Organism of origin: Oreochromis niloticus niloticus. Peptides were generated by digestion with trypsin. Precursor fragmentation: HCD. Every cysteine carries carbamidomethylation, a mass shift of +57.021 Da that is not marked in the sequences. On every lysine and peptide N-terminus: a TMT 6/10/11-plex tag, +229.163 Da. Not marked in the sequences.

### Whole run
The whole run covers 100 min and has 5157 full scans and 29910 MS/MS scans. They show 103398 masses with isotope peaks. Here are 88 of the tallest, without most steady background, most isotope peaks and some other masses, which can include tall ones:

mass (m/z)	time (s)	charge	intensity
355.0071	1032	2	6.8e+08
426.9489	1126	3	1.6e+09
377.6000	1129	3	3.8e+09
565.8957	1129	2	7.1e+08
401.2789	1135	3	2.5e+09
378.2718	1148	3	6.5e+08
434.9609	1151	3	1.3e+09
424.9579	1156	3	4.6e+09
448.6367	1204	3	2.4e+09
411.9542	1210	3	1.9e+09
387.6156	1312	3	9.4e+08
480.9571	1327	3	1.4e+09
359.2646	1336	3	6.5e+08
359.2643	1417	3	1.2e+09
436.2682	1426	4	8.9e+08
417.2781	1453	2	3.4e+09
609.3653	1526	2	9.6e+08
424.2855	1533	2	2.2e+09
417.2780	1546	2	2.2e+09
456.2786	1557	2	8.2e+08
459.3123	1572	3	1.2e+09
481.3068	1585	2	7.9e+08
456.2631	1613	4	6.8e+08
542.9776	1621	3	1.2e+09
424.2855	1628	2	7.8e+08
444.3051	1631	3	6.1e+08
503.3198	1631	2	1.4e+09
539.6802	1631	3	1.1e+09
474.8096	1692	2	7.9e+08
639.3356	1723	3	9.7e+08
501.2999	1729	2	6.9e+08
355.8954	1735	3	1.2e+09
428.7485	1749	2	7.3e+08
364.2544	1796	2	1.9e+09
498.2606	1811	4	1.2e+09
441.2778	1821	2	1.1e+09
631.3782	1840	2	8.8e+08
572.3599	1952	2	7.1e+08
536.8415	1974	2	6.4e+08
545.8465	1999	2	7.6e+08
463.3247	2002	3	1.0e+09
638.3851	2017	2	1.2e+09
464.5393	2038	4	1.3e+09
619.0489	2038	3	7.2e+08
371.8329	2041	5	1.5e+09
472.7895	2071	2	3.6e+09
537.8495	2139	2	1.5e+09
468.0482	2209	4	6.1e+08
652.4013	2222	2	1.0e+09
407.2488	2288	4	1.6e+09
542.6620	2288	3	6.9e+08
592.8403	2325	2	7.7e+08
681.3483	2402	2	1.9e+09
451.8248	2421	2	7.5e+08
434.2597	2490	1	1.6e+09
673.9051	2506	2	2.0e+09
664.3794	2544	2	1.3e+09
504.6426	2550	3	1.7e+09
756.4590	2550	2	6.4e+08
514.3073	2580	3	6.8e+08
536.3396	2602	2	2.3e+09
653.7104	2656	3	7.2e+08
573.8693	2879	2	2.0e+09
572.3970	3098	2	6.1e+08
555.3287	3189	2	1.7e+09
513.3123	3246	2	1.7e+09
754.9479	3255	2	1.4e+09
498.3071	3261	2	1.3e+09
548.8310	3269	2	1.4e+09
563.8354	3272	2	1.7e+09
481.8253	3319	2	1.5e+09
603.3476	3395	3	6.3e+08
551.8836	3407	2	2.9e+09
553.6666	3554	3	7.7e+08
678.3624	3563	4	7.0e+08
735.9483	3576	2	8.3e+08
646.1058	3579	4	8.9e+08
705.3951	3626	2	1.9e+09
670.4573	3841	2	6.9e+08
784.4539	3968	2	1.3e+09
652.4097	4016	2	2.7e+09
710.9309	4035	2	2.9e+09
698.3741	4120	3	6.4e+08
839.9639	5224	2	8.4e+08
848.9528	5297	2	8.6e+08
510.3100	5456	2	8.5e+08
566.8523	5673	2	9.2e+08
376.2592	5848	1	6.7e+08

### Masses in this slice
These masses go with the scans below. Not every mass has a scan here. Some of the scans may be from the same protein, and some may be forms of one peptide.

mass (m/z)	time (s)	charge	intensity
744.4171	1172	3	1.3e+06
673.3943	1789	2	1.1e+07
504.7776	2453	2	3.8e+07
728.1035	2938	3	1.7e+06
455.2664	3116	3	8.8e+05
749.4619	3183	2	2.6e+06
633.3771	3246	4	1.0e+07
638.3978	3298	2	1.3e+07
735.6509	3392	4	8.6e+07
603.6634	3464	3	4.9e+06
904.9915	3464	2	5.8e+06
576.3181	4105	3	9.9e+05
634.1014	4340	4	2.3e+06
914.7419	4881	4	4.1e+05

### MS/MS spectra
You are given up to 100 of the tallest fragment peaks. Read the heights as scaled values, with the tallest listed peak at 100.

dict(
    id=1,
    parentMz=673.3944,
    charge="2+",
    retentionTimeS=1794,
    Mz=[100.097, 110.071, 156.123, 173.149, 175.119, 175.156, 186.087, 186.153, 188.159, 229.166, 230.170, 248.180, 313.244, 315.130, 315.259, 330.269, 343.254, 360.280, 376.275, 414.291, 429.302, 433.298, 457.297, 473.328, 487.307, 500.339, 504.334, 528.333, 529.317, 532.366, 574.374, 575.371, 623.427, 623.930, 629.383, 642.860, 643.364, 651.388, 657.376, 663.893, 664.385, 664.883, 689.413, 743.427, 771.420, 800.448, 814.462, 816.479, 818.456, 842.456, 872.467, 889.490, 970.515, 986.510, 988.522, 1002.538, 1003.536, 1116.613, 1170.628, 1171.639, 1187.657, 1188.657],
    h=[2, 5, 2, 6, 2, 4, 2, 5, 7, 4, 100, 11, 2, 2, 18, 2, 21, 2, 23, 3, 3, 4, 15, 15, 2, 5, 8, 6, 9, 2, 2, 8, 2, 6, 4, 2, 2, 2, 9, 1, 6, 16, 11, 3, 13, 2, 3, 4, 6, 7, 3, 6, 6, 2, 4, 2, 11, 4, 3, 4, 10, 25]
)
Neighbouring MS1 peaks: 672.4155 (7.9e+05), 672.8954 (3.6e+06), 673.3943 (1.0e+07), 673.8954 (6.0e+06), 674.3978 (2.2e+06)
Peaks accounted for: 230.170 = whole tag, 376.275 = y1, 343.254 = b1, 315.259 = a1, 664.883 = precursor-17(2+), 457.297 = b2, 771.420 = b5, 1003.536 = y7, 689.413 = y4, 657.376 = b4, 575.371 = y3, 504.334 = y2, 842.456 = b6, 528.333 = b3, 889.490 = y6, 970.515 = b7, 664.385 = precursor-18(2+), 818.456 = y5, 500.339 = a3, 629.383 = a4, 743.427 = a5, 429.302 = a2, 872.467 = y6-17, 814.462 = a6, 487.307 = y2-17, 186.087 = internal-NA, 986.510 = y7-17, 800.448 = y5-18, 315.130 = internal-NAE
Potential peptides:
1) LNAENAQK (very high)
Source protein: Ran-specific GTPase-activating protein (ranbp1, A0A669E365)

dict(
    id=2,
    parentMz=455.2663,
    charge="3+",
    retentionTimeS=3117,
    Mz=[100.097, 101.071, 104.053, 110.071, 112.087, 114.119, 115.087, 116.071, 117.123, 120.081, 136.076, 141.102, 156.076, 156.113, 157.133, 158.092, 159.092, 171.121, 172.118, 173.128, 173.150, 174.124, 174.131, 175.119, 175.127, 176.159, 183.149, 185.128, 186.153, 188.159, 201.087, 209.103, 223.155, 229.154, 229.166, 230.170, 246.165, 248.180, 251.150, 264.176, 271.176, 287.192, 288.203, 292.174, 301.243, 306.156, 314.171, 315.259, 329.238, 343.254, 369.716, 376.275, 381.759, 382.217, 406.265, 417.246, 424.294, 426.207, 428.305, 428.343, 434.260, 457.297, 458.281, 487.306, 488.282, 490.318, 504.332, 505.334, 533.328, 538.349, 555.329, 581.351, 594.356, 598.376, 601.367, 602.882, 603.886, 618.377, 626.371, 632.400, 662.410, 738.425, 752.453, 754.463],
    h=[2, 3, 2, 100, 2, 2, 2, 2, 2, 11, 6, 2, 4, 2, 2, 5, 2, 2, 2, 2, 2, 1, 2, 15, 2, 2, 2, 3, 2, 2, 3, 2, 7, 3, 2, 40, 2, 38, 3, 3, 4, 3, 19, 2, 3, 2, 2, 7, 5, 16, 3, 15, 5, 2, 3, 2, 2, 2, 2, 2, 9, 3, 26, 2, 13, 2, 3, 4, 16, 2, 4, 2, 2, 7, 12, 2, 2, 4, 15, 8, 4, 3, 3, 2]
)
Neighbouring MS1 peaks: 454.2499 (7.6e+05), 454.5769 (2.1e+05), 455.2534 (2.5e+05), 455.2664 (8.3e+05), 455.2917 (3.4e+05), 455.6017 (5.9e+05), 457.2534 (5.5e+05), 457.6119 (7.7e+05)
Peaks accounted for: 110.071 = imm H, 230.170 = whole tag, 458.281 = b2, 288.203 = y2, 343.254 = b1, 626.371 = b4, 175.119 = y1, 488.282 = y4, 601.367 = y5, 598.376 = a4, 315.259 = a1, 223.155 = internal-HI-28, 158.092 = y1-17, 271.176 = y2-17, 555.329 = b3, 369.716 = y6(2+), 251.150 = internal-HI, 185.128 = internal-IA, 738.425 = y6, 201.087 = internal-AE, 382.217 = b5(2+), 157.133 = internal-IA-28, 417.246 = y3, 209.103 = internal-AH, 112.087 = imm R-17, 314.171 = internal-IAE, 306.156 = internal-PAH
Potential peptides:
1) IDPAHIAELR (very high)
Source protein: Zgc:172121 (zgc:172121, I3KT92)

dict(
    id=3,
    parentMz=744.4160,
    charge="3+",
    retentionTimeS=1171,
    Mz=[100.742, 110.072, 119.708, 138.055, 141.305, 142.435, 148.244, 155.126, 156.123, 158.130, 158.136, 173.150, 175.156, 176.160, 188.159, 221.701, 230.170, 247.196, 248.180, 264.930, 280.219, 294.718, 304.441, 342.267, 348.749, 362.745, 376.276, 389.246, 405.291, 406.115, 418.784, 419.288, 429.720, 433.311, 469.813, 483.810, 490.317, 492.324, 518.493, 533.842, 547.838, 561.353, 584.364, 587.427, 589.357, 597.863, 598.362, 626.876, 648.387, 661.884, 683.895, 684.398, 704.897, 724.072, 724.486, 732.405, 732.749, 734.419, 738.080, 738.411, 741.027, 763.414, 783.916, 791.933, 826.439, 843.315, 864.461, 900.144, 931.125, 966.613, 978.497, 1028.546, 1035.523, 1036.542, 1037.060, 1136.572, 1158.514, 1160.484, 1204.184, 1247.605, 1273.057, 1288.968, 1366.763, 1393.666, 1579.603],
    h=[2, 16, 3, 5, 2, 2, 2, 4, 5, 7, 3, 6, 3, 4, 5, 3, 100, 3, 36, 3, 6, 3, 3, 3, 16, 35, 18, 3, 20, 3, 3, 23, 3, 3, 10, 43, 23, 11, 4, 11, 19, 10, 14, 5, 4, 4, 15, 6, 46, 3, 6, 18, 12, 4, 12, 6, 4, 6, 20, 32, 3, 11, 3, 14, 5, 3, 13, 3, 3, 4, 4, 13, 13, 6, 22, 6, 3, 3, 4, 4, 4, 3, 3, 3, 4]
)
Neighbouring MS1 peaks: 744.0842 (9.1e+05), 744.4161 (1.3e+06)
Peaks accounted for: 230.170 = whole tag, 648.387 = y4, 483.810 = b4(2+), 362.745 = b2(2+), 738.411 = precursor-17(3+), 419.288 = b3(2+), 490.317 = y2, 738.080 = precursor-18(3+), 547.838 = b5(2+), 684.398 = b8(2+) 13C, 376.276 = y1, 110.072 = imm H, 598.362 = b6(2+), 791.933 = b10(2+), 1035.523 = y8, 864.461 = y6, 724.486 = b2, 763.414 = y5, 561.353 = y3, 626.876 = b7(2+), 734.419 = b9(2+), 1136.572 = y9, 683.895 = b8(2+), 826.439 = b11-18(2+), 587.427 = b1, 978.497 = y7, 1247.605 = y10-17, 966.613 = b4, 589.357 = b6-18(2+), 1393.666 = y11
Potential peptides:
1) KHLEQTGNTDSANK as its M+1 isotope (very high)
Source protein: Ran-specific GTPase-activating protein (ranbp1, A0A669E365)

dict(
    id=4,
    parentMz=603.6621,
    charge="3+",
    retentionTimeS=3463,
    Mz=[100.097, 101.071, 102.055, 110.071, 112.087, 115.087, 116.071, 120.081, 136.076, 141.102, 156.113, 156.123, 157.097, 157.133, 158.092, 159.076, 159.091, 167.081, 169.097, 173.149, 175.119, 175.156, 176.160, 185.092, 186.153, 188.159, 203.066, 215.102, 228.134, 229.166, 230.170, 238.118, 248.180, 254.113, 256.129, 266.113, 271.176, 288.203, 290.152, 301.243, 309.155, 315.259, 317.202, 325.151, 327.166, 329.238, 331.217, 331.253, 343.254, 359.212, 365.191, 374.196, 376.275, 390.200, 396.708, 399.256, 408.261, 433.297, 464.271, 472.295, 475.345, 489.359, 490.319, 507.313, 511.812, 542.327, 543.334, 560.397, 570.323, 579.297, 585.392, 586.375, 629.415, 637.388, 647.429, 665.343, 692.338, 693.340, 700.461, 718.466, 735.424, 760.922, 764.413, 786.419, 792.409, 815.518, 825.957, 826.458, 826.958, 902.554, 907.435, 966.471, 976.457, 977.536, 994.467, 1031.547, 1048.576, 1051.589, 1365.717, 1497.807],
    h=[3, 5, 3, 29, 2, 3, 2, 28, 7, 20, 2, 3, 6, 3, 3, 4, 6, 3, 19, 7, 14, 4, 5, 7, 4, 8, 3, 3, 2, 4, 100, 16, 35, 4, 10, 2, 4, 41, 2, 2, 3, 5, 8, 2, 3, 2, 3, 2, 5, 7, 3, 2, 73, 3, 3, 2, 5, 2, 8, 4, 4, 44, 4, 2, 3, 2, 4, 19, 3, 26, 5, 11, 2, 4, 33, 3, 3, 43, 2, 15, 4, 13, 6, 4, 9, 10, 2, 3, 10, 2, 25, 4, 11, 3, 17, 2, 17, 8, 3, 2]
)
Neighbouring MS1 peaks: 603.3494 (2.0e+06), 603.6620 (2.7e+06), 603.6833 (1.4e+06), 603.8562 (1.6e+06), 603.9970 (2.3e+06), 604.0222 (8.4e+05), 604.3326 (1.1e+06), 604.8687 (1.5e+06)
Peaks accounted for: 230.170 = whole tag, 376.275 = y1, 489.359 = y2, 693.340 = b4, 647.429 = y4, 120.081 = imm F, 579.297 = b3, 907.435 = b6, 560.397 = y3, 994.467 = b7, 238.118 = internal-SPA-18, 718.466 = y5, 976.457 = b7-18, 815.518 = y6, 256.129 = internal-SPA, 792.409 = b5, 464.271 = b2, 317.202 = b1, 764.413 = a5, 408.261 = y6(2+), 966.471 = a7, 665.343 = a4, 327.166 = internal-PASA, 629.415 = y4-18, 700.461 = y5-18, 399.256 = y6-18(2+), 902.554 = y7
Potential peptides:
1) SFDNVDSPASALK (very high)
Source protein: a variant or close relative of Collagen type VI alpha 3 chain (COL6A3, A0A669F036)

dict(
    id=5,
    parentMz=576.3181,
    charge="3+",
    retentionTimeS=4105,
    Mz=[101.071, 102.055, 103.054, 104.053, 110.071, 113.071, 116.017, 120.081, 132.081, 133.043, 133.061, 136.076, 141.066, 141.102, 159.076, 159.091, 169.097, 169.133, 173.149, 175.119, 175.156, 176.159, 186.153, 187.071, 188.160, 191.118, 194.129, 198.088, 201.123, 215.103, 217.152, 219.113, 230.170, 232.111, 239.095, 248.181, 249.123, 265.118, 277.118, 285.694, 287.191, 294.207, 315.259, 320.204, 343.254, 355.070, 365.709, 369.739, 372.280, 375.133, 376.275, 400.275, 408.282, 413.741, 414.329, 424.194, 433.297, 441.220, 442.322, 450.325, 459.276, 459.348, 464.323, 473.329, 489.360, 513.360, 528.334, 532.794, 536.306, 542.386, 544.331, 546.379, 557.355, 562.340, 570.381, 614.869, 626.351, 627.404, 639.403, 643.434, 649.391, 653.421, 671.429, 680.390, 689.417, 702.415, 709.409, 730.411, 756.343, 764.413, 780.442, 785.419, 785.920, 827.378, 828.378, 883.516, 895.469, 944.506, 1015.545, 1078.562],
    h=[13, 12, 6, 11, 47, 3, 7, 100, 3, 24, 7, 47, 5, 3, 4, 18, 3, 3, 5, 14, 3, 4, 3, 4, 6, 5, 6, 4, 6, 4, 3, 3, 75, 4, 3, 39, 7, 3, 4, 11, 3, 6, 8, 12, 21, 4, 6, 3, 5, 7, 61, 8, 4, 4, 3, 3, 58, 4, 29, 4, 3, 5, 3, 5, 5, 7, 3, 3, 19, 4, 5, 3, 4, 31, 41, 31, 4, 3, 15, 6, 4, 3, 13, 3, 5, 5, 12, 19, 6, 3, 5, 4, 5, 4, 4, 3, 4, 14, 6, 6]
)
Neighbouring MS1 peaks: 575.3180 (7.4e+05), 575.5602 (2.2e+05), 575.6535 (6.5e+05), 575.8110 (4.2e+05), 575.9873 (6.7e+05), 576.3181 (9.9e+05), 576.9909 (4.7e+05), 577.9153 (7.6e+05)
Peaks accounted for: 230.170 = whole tag, 376.275 = y1, 136.076 = imm Y, 570.381 = b4, 133.043 = imm C(cam), 536.306 = y2, 671.429 = b5, 102.055 = imm E, 400.275 = b2, 513.360 = b3, 1078.562 = b8, 643.434 = a5, 372.280 = a2, 649.391 = y3, 542.386 = a4, 764.413 = y4, 653.421 = b5-18, 287.191 = b1
Potential peptides:
1) GILGTYEDLCK (very high)
Source protein: Long-chain-fatty-acid--CoA ligase (acsl6, A0A669BPY9)
Apparently also in the isolation window: LVQCVDAFEGK/3 at m/z 575.32, with 433.297 = y2, 442.322 = b2, 562.340 = y3, 709.409 = y4, 730.411 = b4, 780.442 = y5, 895.469 = y6, 944.506 = b6, 1015.545 = b7

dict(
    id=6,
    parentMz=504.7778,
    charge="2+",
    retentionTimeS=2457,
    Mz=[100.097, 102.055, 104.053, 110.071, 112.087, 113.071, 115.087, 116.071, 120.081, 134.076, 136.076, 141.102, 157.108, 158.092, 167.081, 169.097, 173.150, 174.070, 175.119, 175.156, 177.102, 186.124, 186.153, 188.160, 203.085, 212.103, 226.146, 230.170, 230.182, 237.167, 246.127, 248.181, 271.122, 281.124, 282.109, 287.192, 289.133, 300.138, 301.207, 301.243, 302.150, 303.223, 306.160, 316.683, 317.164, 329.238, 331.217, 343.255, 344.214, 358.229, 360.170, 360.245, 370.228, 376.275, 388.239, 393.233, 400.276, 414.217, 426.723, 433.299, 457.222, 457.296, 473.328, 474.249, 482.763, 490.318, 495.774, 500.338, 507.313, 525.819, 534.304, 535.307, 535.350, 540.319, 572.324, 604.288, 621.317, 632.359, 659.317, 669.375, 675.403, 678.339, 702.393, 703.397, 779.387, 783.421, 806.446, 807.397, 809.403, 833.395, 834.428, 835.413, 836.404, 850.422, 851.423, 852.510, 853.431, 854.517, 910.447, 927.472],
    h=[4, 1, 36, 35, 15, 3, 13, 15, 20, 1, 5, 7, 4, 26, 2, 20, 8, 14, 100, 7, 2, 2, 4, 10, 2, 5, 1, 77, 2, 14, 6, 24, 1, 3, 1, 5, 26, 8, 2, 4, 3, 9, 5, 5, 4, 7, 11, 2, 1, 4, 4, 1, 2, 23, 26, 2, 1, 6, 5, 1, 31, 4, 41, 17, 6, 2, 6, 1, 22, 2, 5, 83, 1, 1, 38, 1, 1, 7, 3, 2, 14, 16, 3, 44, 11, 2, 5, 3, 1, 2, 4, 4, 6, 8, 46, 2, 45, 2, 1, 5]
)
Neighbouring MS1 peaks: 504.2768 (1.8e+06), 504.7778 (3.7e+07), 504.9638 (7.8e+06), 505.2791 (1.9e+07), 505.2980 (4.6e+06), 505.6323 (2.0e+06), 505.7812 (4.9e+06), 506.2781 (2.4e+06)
Peaks accounted for: 175.119 = y1, 535.307 = b3, 230.170 = whole tag, 703.397 = b5, 104.053 = imm M, 457.222 = y4-17, 158.092 = y1-17, 289.133 = y2-17, 388.239 = b2, 507.313 = a3, 120.081 = imm F, 169.097 = internal-PA, 474.249 = y4, 678.339 = y6, 112.087 = imm R-17, 675.403 = a5, 331.217 = b1, 303.223 = a1, 300.138 = internal-PAM, 141.102 = internal-PA-28, 632.359 = b4, 495.774 = precursor-18(2+), 306.160 = y2, 157.108 = y1-18, 360.170 = y3-17, 302.150 = internal-GFP, 203.085 = internal-AM, 370.228 = b2-18, 604.288 = y5-17, 621.317 = y5, 360.245 = a2
Potential peptides:
1) TGFPAMR (very high)
Source protein: Collagen type VI alpha 3 chain (COL6A3, A0A669F036)

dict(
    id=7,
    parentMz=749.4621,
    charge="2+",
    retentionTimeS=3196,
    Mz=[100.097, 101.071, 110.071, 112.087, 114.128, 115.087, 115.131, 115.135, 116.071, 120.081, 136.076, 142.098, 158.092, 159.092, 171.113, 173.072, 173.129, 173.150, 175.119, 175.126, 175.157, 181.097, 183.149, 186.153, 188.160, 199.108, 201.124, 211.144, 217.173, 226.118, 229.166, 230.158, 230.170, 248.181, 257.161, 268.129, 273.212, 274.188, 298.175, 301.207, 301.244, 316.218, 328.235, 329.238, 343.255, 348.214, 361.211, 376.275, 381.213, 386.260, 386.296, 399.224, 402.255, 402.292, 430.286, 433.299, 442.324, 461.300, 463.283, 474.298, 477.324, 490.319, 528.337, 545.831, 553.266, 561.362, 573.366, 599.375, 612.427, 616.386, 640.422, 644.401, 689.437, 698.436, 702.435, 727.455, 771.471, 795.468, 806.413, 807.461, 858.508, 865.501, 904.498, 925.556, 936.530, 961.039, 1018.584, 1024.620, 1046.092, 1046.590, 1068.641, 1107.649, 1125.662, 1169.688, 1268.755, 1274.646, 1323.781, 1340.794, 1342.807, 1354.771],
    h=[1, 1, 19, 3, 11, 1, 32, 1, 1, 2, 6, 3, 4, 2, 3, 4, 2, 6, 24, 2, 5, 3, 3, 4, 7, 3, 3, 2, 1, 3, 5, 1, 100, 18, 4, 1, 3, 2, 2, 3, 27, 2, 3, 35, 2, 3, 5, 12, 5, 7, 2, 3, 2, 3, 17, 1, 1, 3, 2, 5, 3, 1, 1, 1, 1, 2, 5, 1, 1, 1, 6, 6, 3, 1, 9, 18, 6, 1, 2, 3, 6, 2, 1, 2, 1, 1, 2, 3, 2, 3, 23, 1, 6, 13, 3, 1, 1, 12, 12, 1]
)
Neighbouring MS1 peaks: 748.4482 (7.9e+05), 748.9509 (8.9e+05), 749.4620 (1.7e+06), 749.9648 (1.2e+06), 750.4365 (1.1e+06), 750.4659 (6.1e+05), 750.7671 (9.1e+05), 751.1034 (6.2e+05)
Peaks accounted for: 230.170 = whole tag, 329.238 = b1, 301.244 = a1, 175.119 = y1, 1068.641 = y10, 727.455 = b5, 430.286 = b2, 1169.688 = y11, 771.471 = y7, 1125.662 = b9, 858.508 = y8, 640.422 = b4, 573.366 = y5, 257.161 = y2-17, 158.092 = y1-17, 112.087 = imm R-17, 402.292 = a2, 1024.620 = b8, 399.224 = internal-TPLS, 298.175 = internal-PLS, 925.556 = b7, 274.188 = y2, 612.427 = a4
Potential peptides:
1) VTPLSPTVTVVR (very high)
Source protein: Collagen type VI alpha 3 chain (COL6A3, A0A669F036)

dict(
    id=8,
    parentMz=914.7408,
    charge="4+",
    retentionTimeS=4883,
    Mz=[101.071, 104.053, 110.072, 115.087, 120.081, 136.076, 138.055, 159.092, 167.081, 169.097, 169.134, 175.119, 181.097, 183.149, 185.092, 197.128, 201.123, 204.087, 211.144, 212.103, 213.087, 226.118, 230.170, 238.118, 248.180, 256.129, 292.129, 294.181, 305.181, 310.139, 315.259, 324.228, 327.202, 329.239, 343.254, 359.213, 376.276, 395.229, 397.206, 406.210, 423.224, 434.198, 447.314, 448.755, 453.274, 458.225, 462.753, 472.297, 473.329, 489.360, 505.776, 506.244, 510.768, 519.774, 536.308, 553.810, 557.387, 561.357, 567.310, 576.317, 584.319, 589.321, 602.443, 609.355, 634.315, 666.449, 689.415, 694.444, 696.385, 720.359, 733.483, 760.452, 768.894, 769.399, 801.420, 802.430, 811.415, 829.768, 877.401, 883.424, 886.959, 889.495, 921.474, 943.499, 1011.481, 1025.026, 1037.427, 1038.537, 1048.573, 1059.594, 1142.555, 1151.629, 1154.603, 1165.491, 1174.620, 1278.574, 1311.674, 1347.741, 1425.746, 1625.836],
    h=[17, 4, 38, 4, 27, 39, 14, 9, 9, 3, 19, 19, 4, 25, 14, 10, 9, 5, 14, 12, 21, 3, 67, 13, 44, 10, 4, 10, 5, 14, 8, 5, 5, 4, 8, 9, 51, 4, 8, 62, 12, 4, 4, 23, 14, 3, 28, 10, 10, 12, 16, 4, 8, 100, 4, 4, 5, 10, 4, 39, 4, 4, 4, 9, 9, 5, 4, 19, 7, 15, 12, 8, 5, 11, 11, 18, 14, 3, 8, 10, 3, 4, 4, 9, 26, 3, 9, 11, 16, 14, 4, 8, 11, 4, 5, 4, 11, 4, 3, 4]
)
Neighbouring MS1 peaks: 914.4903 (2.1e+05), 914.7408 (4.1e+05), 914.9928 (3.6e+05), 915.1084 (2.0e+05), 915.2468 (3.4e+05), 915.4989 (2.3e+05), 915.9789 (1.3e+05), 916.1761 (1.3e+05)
Peaks accounted for: 519.774 = b7(2+), 230.170 = whole tag, 406.210 = b5(2+), 376.276 = y1, 576.317 = b8(2+), 110.072 = imm H, 462.753 = b6(2+), 120.081 = imm F, 183.149 = internal-LP-28, 213.087 = internal-PD, 169.134 = internal-PV-28, 101.071 = imm Q, 1048.573 = y17(2+), 811.415 = b5, 310.139 = internal-PDP, 1059.594 = y8, 185.092 = internal-PD-28, 211.144 = internal-LP, 423.224 = internal-PDPI, 1311.674 = y10, 1038.537 = b7, 1154.603 = y19(2+), 294.181 = internal-PVP, 561.357 = y3, 197.128 = internal-PV, 472.297 = b2, 609.355 = b3, 943.499 = y15(2+), 359.213 = b1, 1151.629 = b8, 510.768 = b7-18(2+), 397.206 = b5-18(2+), 760.452 = y5, 696.385 = b4, 324.228 = internal-PIL, 1174.620 = y9, 305.181 = b3(2+), 536.308 = internal-PDPIL, 447.314 = y2, 567.310 = b8-18(2+), 1625.836 = y13, 689.415 = y4, 1347.741 = b10, 889.495 = y6, 886.959 = y14(2+)
Potential peptides:
1) EIHSDINLPVPDPILFSNLHDGLEAQNAK as its M+1 isotope (very high)
Source protein: Proteasome activator complex subunit 3 (PSME3, I3KPF7)

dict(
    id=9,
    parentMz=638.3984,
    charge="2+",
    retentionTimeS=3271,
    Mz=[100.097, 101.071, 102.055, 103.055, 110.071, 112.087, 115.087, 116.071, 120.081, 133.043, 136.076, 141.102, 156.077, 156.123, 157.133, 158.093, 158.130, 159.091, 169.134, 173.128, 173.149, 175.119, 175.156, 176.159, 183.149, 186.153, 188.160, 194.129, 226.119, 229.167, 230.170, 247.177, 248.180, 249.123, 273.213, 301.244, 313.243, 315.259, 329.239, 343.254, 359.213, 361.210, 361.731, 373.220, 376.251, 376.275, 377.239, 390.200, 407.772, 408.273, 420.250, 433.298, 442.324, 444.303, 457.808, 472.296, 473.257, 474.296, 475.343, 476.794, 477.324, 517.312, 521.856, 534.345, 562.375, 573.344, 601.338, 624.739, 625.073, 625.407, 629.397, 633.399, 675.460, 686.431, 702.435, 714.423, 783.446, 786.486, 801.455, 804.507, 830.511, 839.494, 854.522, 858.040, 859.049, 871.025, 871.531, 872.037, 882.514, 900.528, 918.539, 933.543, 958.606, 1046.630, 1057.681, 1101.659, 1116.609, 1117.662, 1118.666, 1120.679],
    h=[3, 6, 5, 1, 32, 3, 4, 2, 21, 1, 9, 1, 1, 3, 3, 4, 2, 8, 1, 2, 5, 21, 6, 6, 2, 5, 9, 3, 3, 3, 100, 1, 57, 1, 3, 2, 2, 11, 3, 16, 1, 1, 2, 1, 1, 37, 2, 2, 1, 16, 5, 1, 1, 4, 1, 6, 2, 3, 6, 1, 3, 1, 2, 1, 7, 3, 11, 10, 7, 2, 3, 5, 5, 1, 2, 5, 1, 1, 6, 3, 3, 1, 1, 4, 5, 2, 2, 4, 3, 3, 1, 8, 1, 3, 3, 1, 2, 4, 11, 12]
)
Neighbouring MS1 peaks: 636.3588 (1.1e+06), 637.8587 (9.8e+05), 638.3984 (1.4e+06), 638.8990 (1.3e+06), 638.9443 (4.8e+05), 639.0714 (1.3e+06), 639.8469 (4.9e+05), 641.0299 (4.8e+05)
Peaks accounted for: 230.170 = whole tag, 376.275 = y1, 343.254 = b1, 315.259 = a1, 601.338 = b3, 933.543 = y6, 562.375 = y3, 475.343 = y2, 472.296 = b2, 801.455 = b5, 714.423 = b4, 102.055 = imm E, 675.460 = y4, 444.303 = a2, 629.397 = precursor-18(2+), 804.507 = y5, 882.514 = b6-18, 900.528 = b6, 573.344 = a3, 783.446 = b5-18, 786.486 = y5-18, 686.431 = a4
Potential peptides:
1) LEELSVK (very high)
Source protein: Ran-specific GTPase-activating protein (ranbp1, A0A669E365)

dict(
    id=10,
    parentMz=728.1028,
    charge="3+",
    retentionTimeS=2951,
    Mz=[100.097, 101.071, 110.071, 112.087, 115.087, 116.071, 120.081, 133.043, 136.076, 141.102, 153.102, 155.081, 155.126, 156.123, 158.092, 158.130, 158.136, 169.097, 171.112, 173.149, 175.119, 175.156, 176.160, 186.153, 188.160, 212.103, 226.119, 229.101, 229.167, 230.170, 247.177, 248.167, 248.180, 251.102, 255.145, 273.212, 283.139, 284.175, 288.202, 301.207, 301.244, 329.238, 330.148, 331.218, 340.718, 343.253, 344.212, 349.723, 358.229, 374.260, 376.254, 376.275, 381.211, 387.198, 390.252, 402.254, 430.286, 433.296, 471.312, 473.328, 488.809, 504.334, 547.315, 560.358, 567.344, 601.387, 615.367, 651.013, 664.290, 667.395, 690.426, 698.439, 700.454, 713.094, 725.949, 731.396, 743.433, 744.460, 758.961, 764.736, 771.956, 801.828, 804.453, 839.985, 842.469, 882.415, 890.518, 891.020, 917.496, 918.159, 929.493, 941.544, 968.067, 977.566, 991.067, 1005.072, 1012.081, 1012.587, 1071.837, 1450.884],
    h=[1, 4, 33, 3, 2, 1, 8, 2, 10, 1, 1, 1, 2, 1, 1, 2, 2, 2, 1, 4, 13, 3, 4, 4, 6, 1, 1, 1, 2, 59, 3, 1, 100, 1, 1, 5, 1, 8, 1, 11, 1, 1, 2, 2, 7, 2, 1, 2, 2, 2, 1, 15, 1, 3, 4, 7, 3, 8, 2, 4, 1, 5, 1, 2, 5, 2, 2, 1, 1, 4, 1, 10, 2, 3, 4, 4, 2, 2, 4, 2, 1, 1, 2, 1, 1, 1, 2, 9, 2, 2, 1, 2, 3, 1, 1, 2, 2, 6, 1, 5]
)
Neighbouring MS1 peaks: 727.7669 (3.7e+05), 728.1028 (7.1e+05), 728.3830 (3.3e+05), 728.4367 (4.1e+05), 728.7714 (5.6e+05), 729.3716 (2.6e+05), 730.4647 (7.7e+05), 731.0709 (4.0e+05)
Peaks accounted for: 230.170 = whole tag, 376.275 = y1, 301.207 = b1, 698.439 = y5, 891.020 = y15(2+) 13C, 433.296 = y2, 402.254 = b2, 1450.884 = y12, 504.334 = y3, 273.212 = a1, 731.396 = b5, 725.949 = y12(2+), 112.087 = imm R-17, 601.387 = y4, 471.312 = a3, 349.723 = y5(2+), 374.260 = a2, 890.518 = y15(2+), 929.493 = b7
Potential peptides:
1) ATPMTPTVTVVRPPAGK as its M+1 isotope (very high)
Source protein: a variant or close relative of Collagen type VI alpha 3 chain (COL6A3, A0A669F036)

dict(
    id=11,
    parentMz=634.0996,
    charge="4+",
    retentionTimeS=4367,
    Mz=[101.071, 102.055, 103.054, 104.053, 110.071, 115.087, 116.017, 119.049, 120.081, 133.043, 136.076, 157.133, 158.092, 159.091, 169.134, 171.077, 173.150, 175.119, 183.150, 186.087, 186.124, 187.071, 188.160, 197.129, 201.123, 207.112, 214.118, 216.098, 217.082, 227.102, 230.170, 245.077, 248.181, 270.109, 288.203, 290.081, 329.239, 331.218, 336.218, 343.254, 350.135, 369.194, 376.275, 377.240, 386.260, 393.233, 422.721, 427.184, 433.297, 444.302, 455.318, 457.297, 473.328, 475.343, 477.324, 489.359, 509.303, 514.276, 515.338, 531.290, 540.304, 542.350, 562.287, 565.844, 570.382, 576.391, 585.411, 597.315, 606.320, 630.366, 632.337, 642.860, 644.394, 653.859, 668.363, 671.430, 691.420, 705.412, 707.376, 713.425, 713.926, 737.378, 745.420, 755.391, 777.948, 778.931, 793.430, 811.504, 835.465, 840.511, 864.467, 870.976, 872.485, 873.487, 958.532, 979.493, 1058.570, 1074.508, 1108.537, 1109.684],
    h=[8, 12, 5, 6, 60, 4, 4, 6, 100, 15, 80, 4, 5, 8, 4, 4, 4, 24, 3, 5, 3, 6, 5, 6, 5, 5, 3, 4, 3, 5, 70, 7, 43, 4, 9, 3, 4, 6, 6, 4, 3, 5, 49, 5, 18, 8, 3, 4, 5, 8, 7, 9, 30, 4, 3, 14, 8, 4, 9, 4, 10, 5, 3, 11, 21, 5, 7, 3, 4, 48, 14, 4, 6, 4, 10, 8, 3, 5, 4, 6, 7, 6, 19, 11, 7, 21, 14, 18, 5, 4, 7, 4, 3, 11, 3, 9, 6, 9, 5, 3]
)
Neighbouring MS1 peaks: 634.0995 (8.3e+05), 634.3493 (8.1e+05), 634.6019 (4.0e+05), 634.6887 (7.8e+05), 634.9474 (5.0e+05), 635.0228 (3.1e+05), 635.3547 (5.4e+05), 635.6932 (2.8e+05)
Peaks accounted for: 136.076 = imm Y, 230.170 = whole tag, 630.366 = b4, 175.119 = y1, 811.504 = y7, 133.043 = imm C(cam), 793.430 = b5, 102.055 = imm E, 288.203 = y2, 979.493 = b7, 515.338 = b3, 444.302 = b2, 713.926 = y10(2+) 13C, 777.948 = y11(2+), 864.467 = b6, 585.411 = y5, 713.425 = y10(2+), 331.218 = b1, 158.092 = y1-17, 835.465 = y12(2+), 1108.537 = b8, 870.976 = y13(2+), 350.135 = internal-ADY
Potential peptides:
1) TLADYADECPKPELLAIR (very high)
Source protein: Ran-specific GTPase-activating protein (ranbp1, A0A669E365)

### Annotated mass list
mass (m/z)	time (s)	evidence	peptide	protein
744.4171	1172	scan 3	KHLEQTGNTDSANK as its M+1 isotope	ranbp1
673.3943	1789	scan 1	LNAENAQK	ranbp1
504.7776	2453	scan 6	TGFPAMR	COL6A3
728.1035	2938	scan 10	ATPMTPTVTVVRPPAGK as its M+1 isotope	a variant or close relative of COL6A3
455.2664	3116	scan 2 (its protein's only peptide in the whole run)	IDPAHIAELR	Zgc:172121 (I3KT92) (rests on one peptide)
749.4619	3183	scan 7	VTPLSPTVTVVR	COL6A3
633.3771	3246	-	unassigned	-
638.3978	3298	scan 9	LEELSVK	ranbp1
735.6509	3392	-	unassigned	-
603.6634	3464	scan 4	SFDNVDSPASALK	a variant or close relative of COL6A3
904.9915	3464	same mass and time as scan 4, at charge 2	SFDNVDSPASALK	a variant or close relative of COL6A3
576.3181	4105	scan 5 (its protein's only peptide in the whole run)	GILGTYEDLCK	acsl6 (rests on one peptide)
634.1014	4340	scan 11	TLADYADECPKPELLAIR	ranbp1
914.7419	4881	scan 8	EIHSDINLPVPDPILFSNLHDGLEAQNAK as its M+1 isotope	PSME3

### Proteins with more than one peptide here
- Scans 1, 3, 9 and 11: 4 peptides of Ran-specific GTPase-activating protein (ranbp1, A0A669E365). These scans cover residues 137-154, 156-163, 177-190 and 195-201 of its 230 residues.
- Scans 4, 6, 7 and 10: 4 peptides of Collagen type VI alpha 3 chain (COL6A3, A0A669F036) or of its close relatives.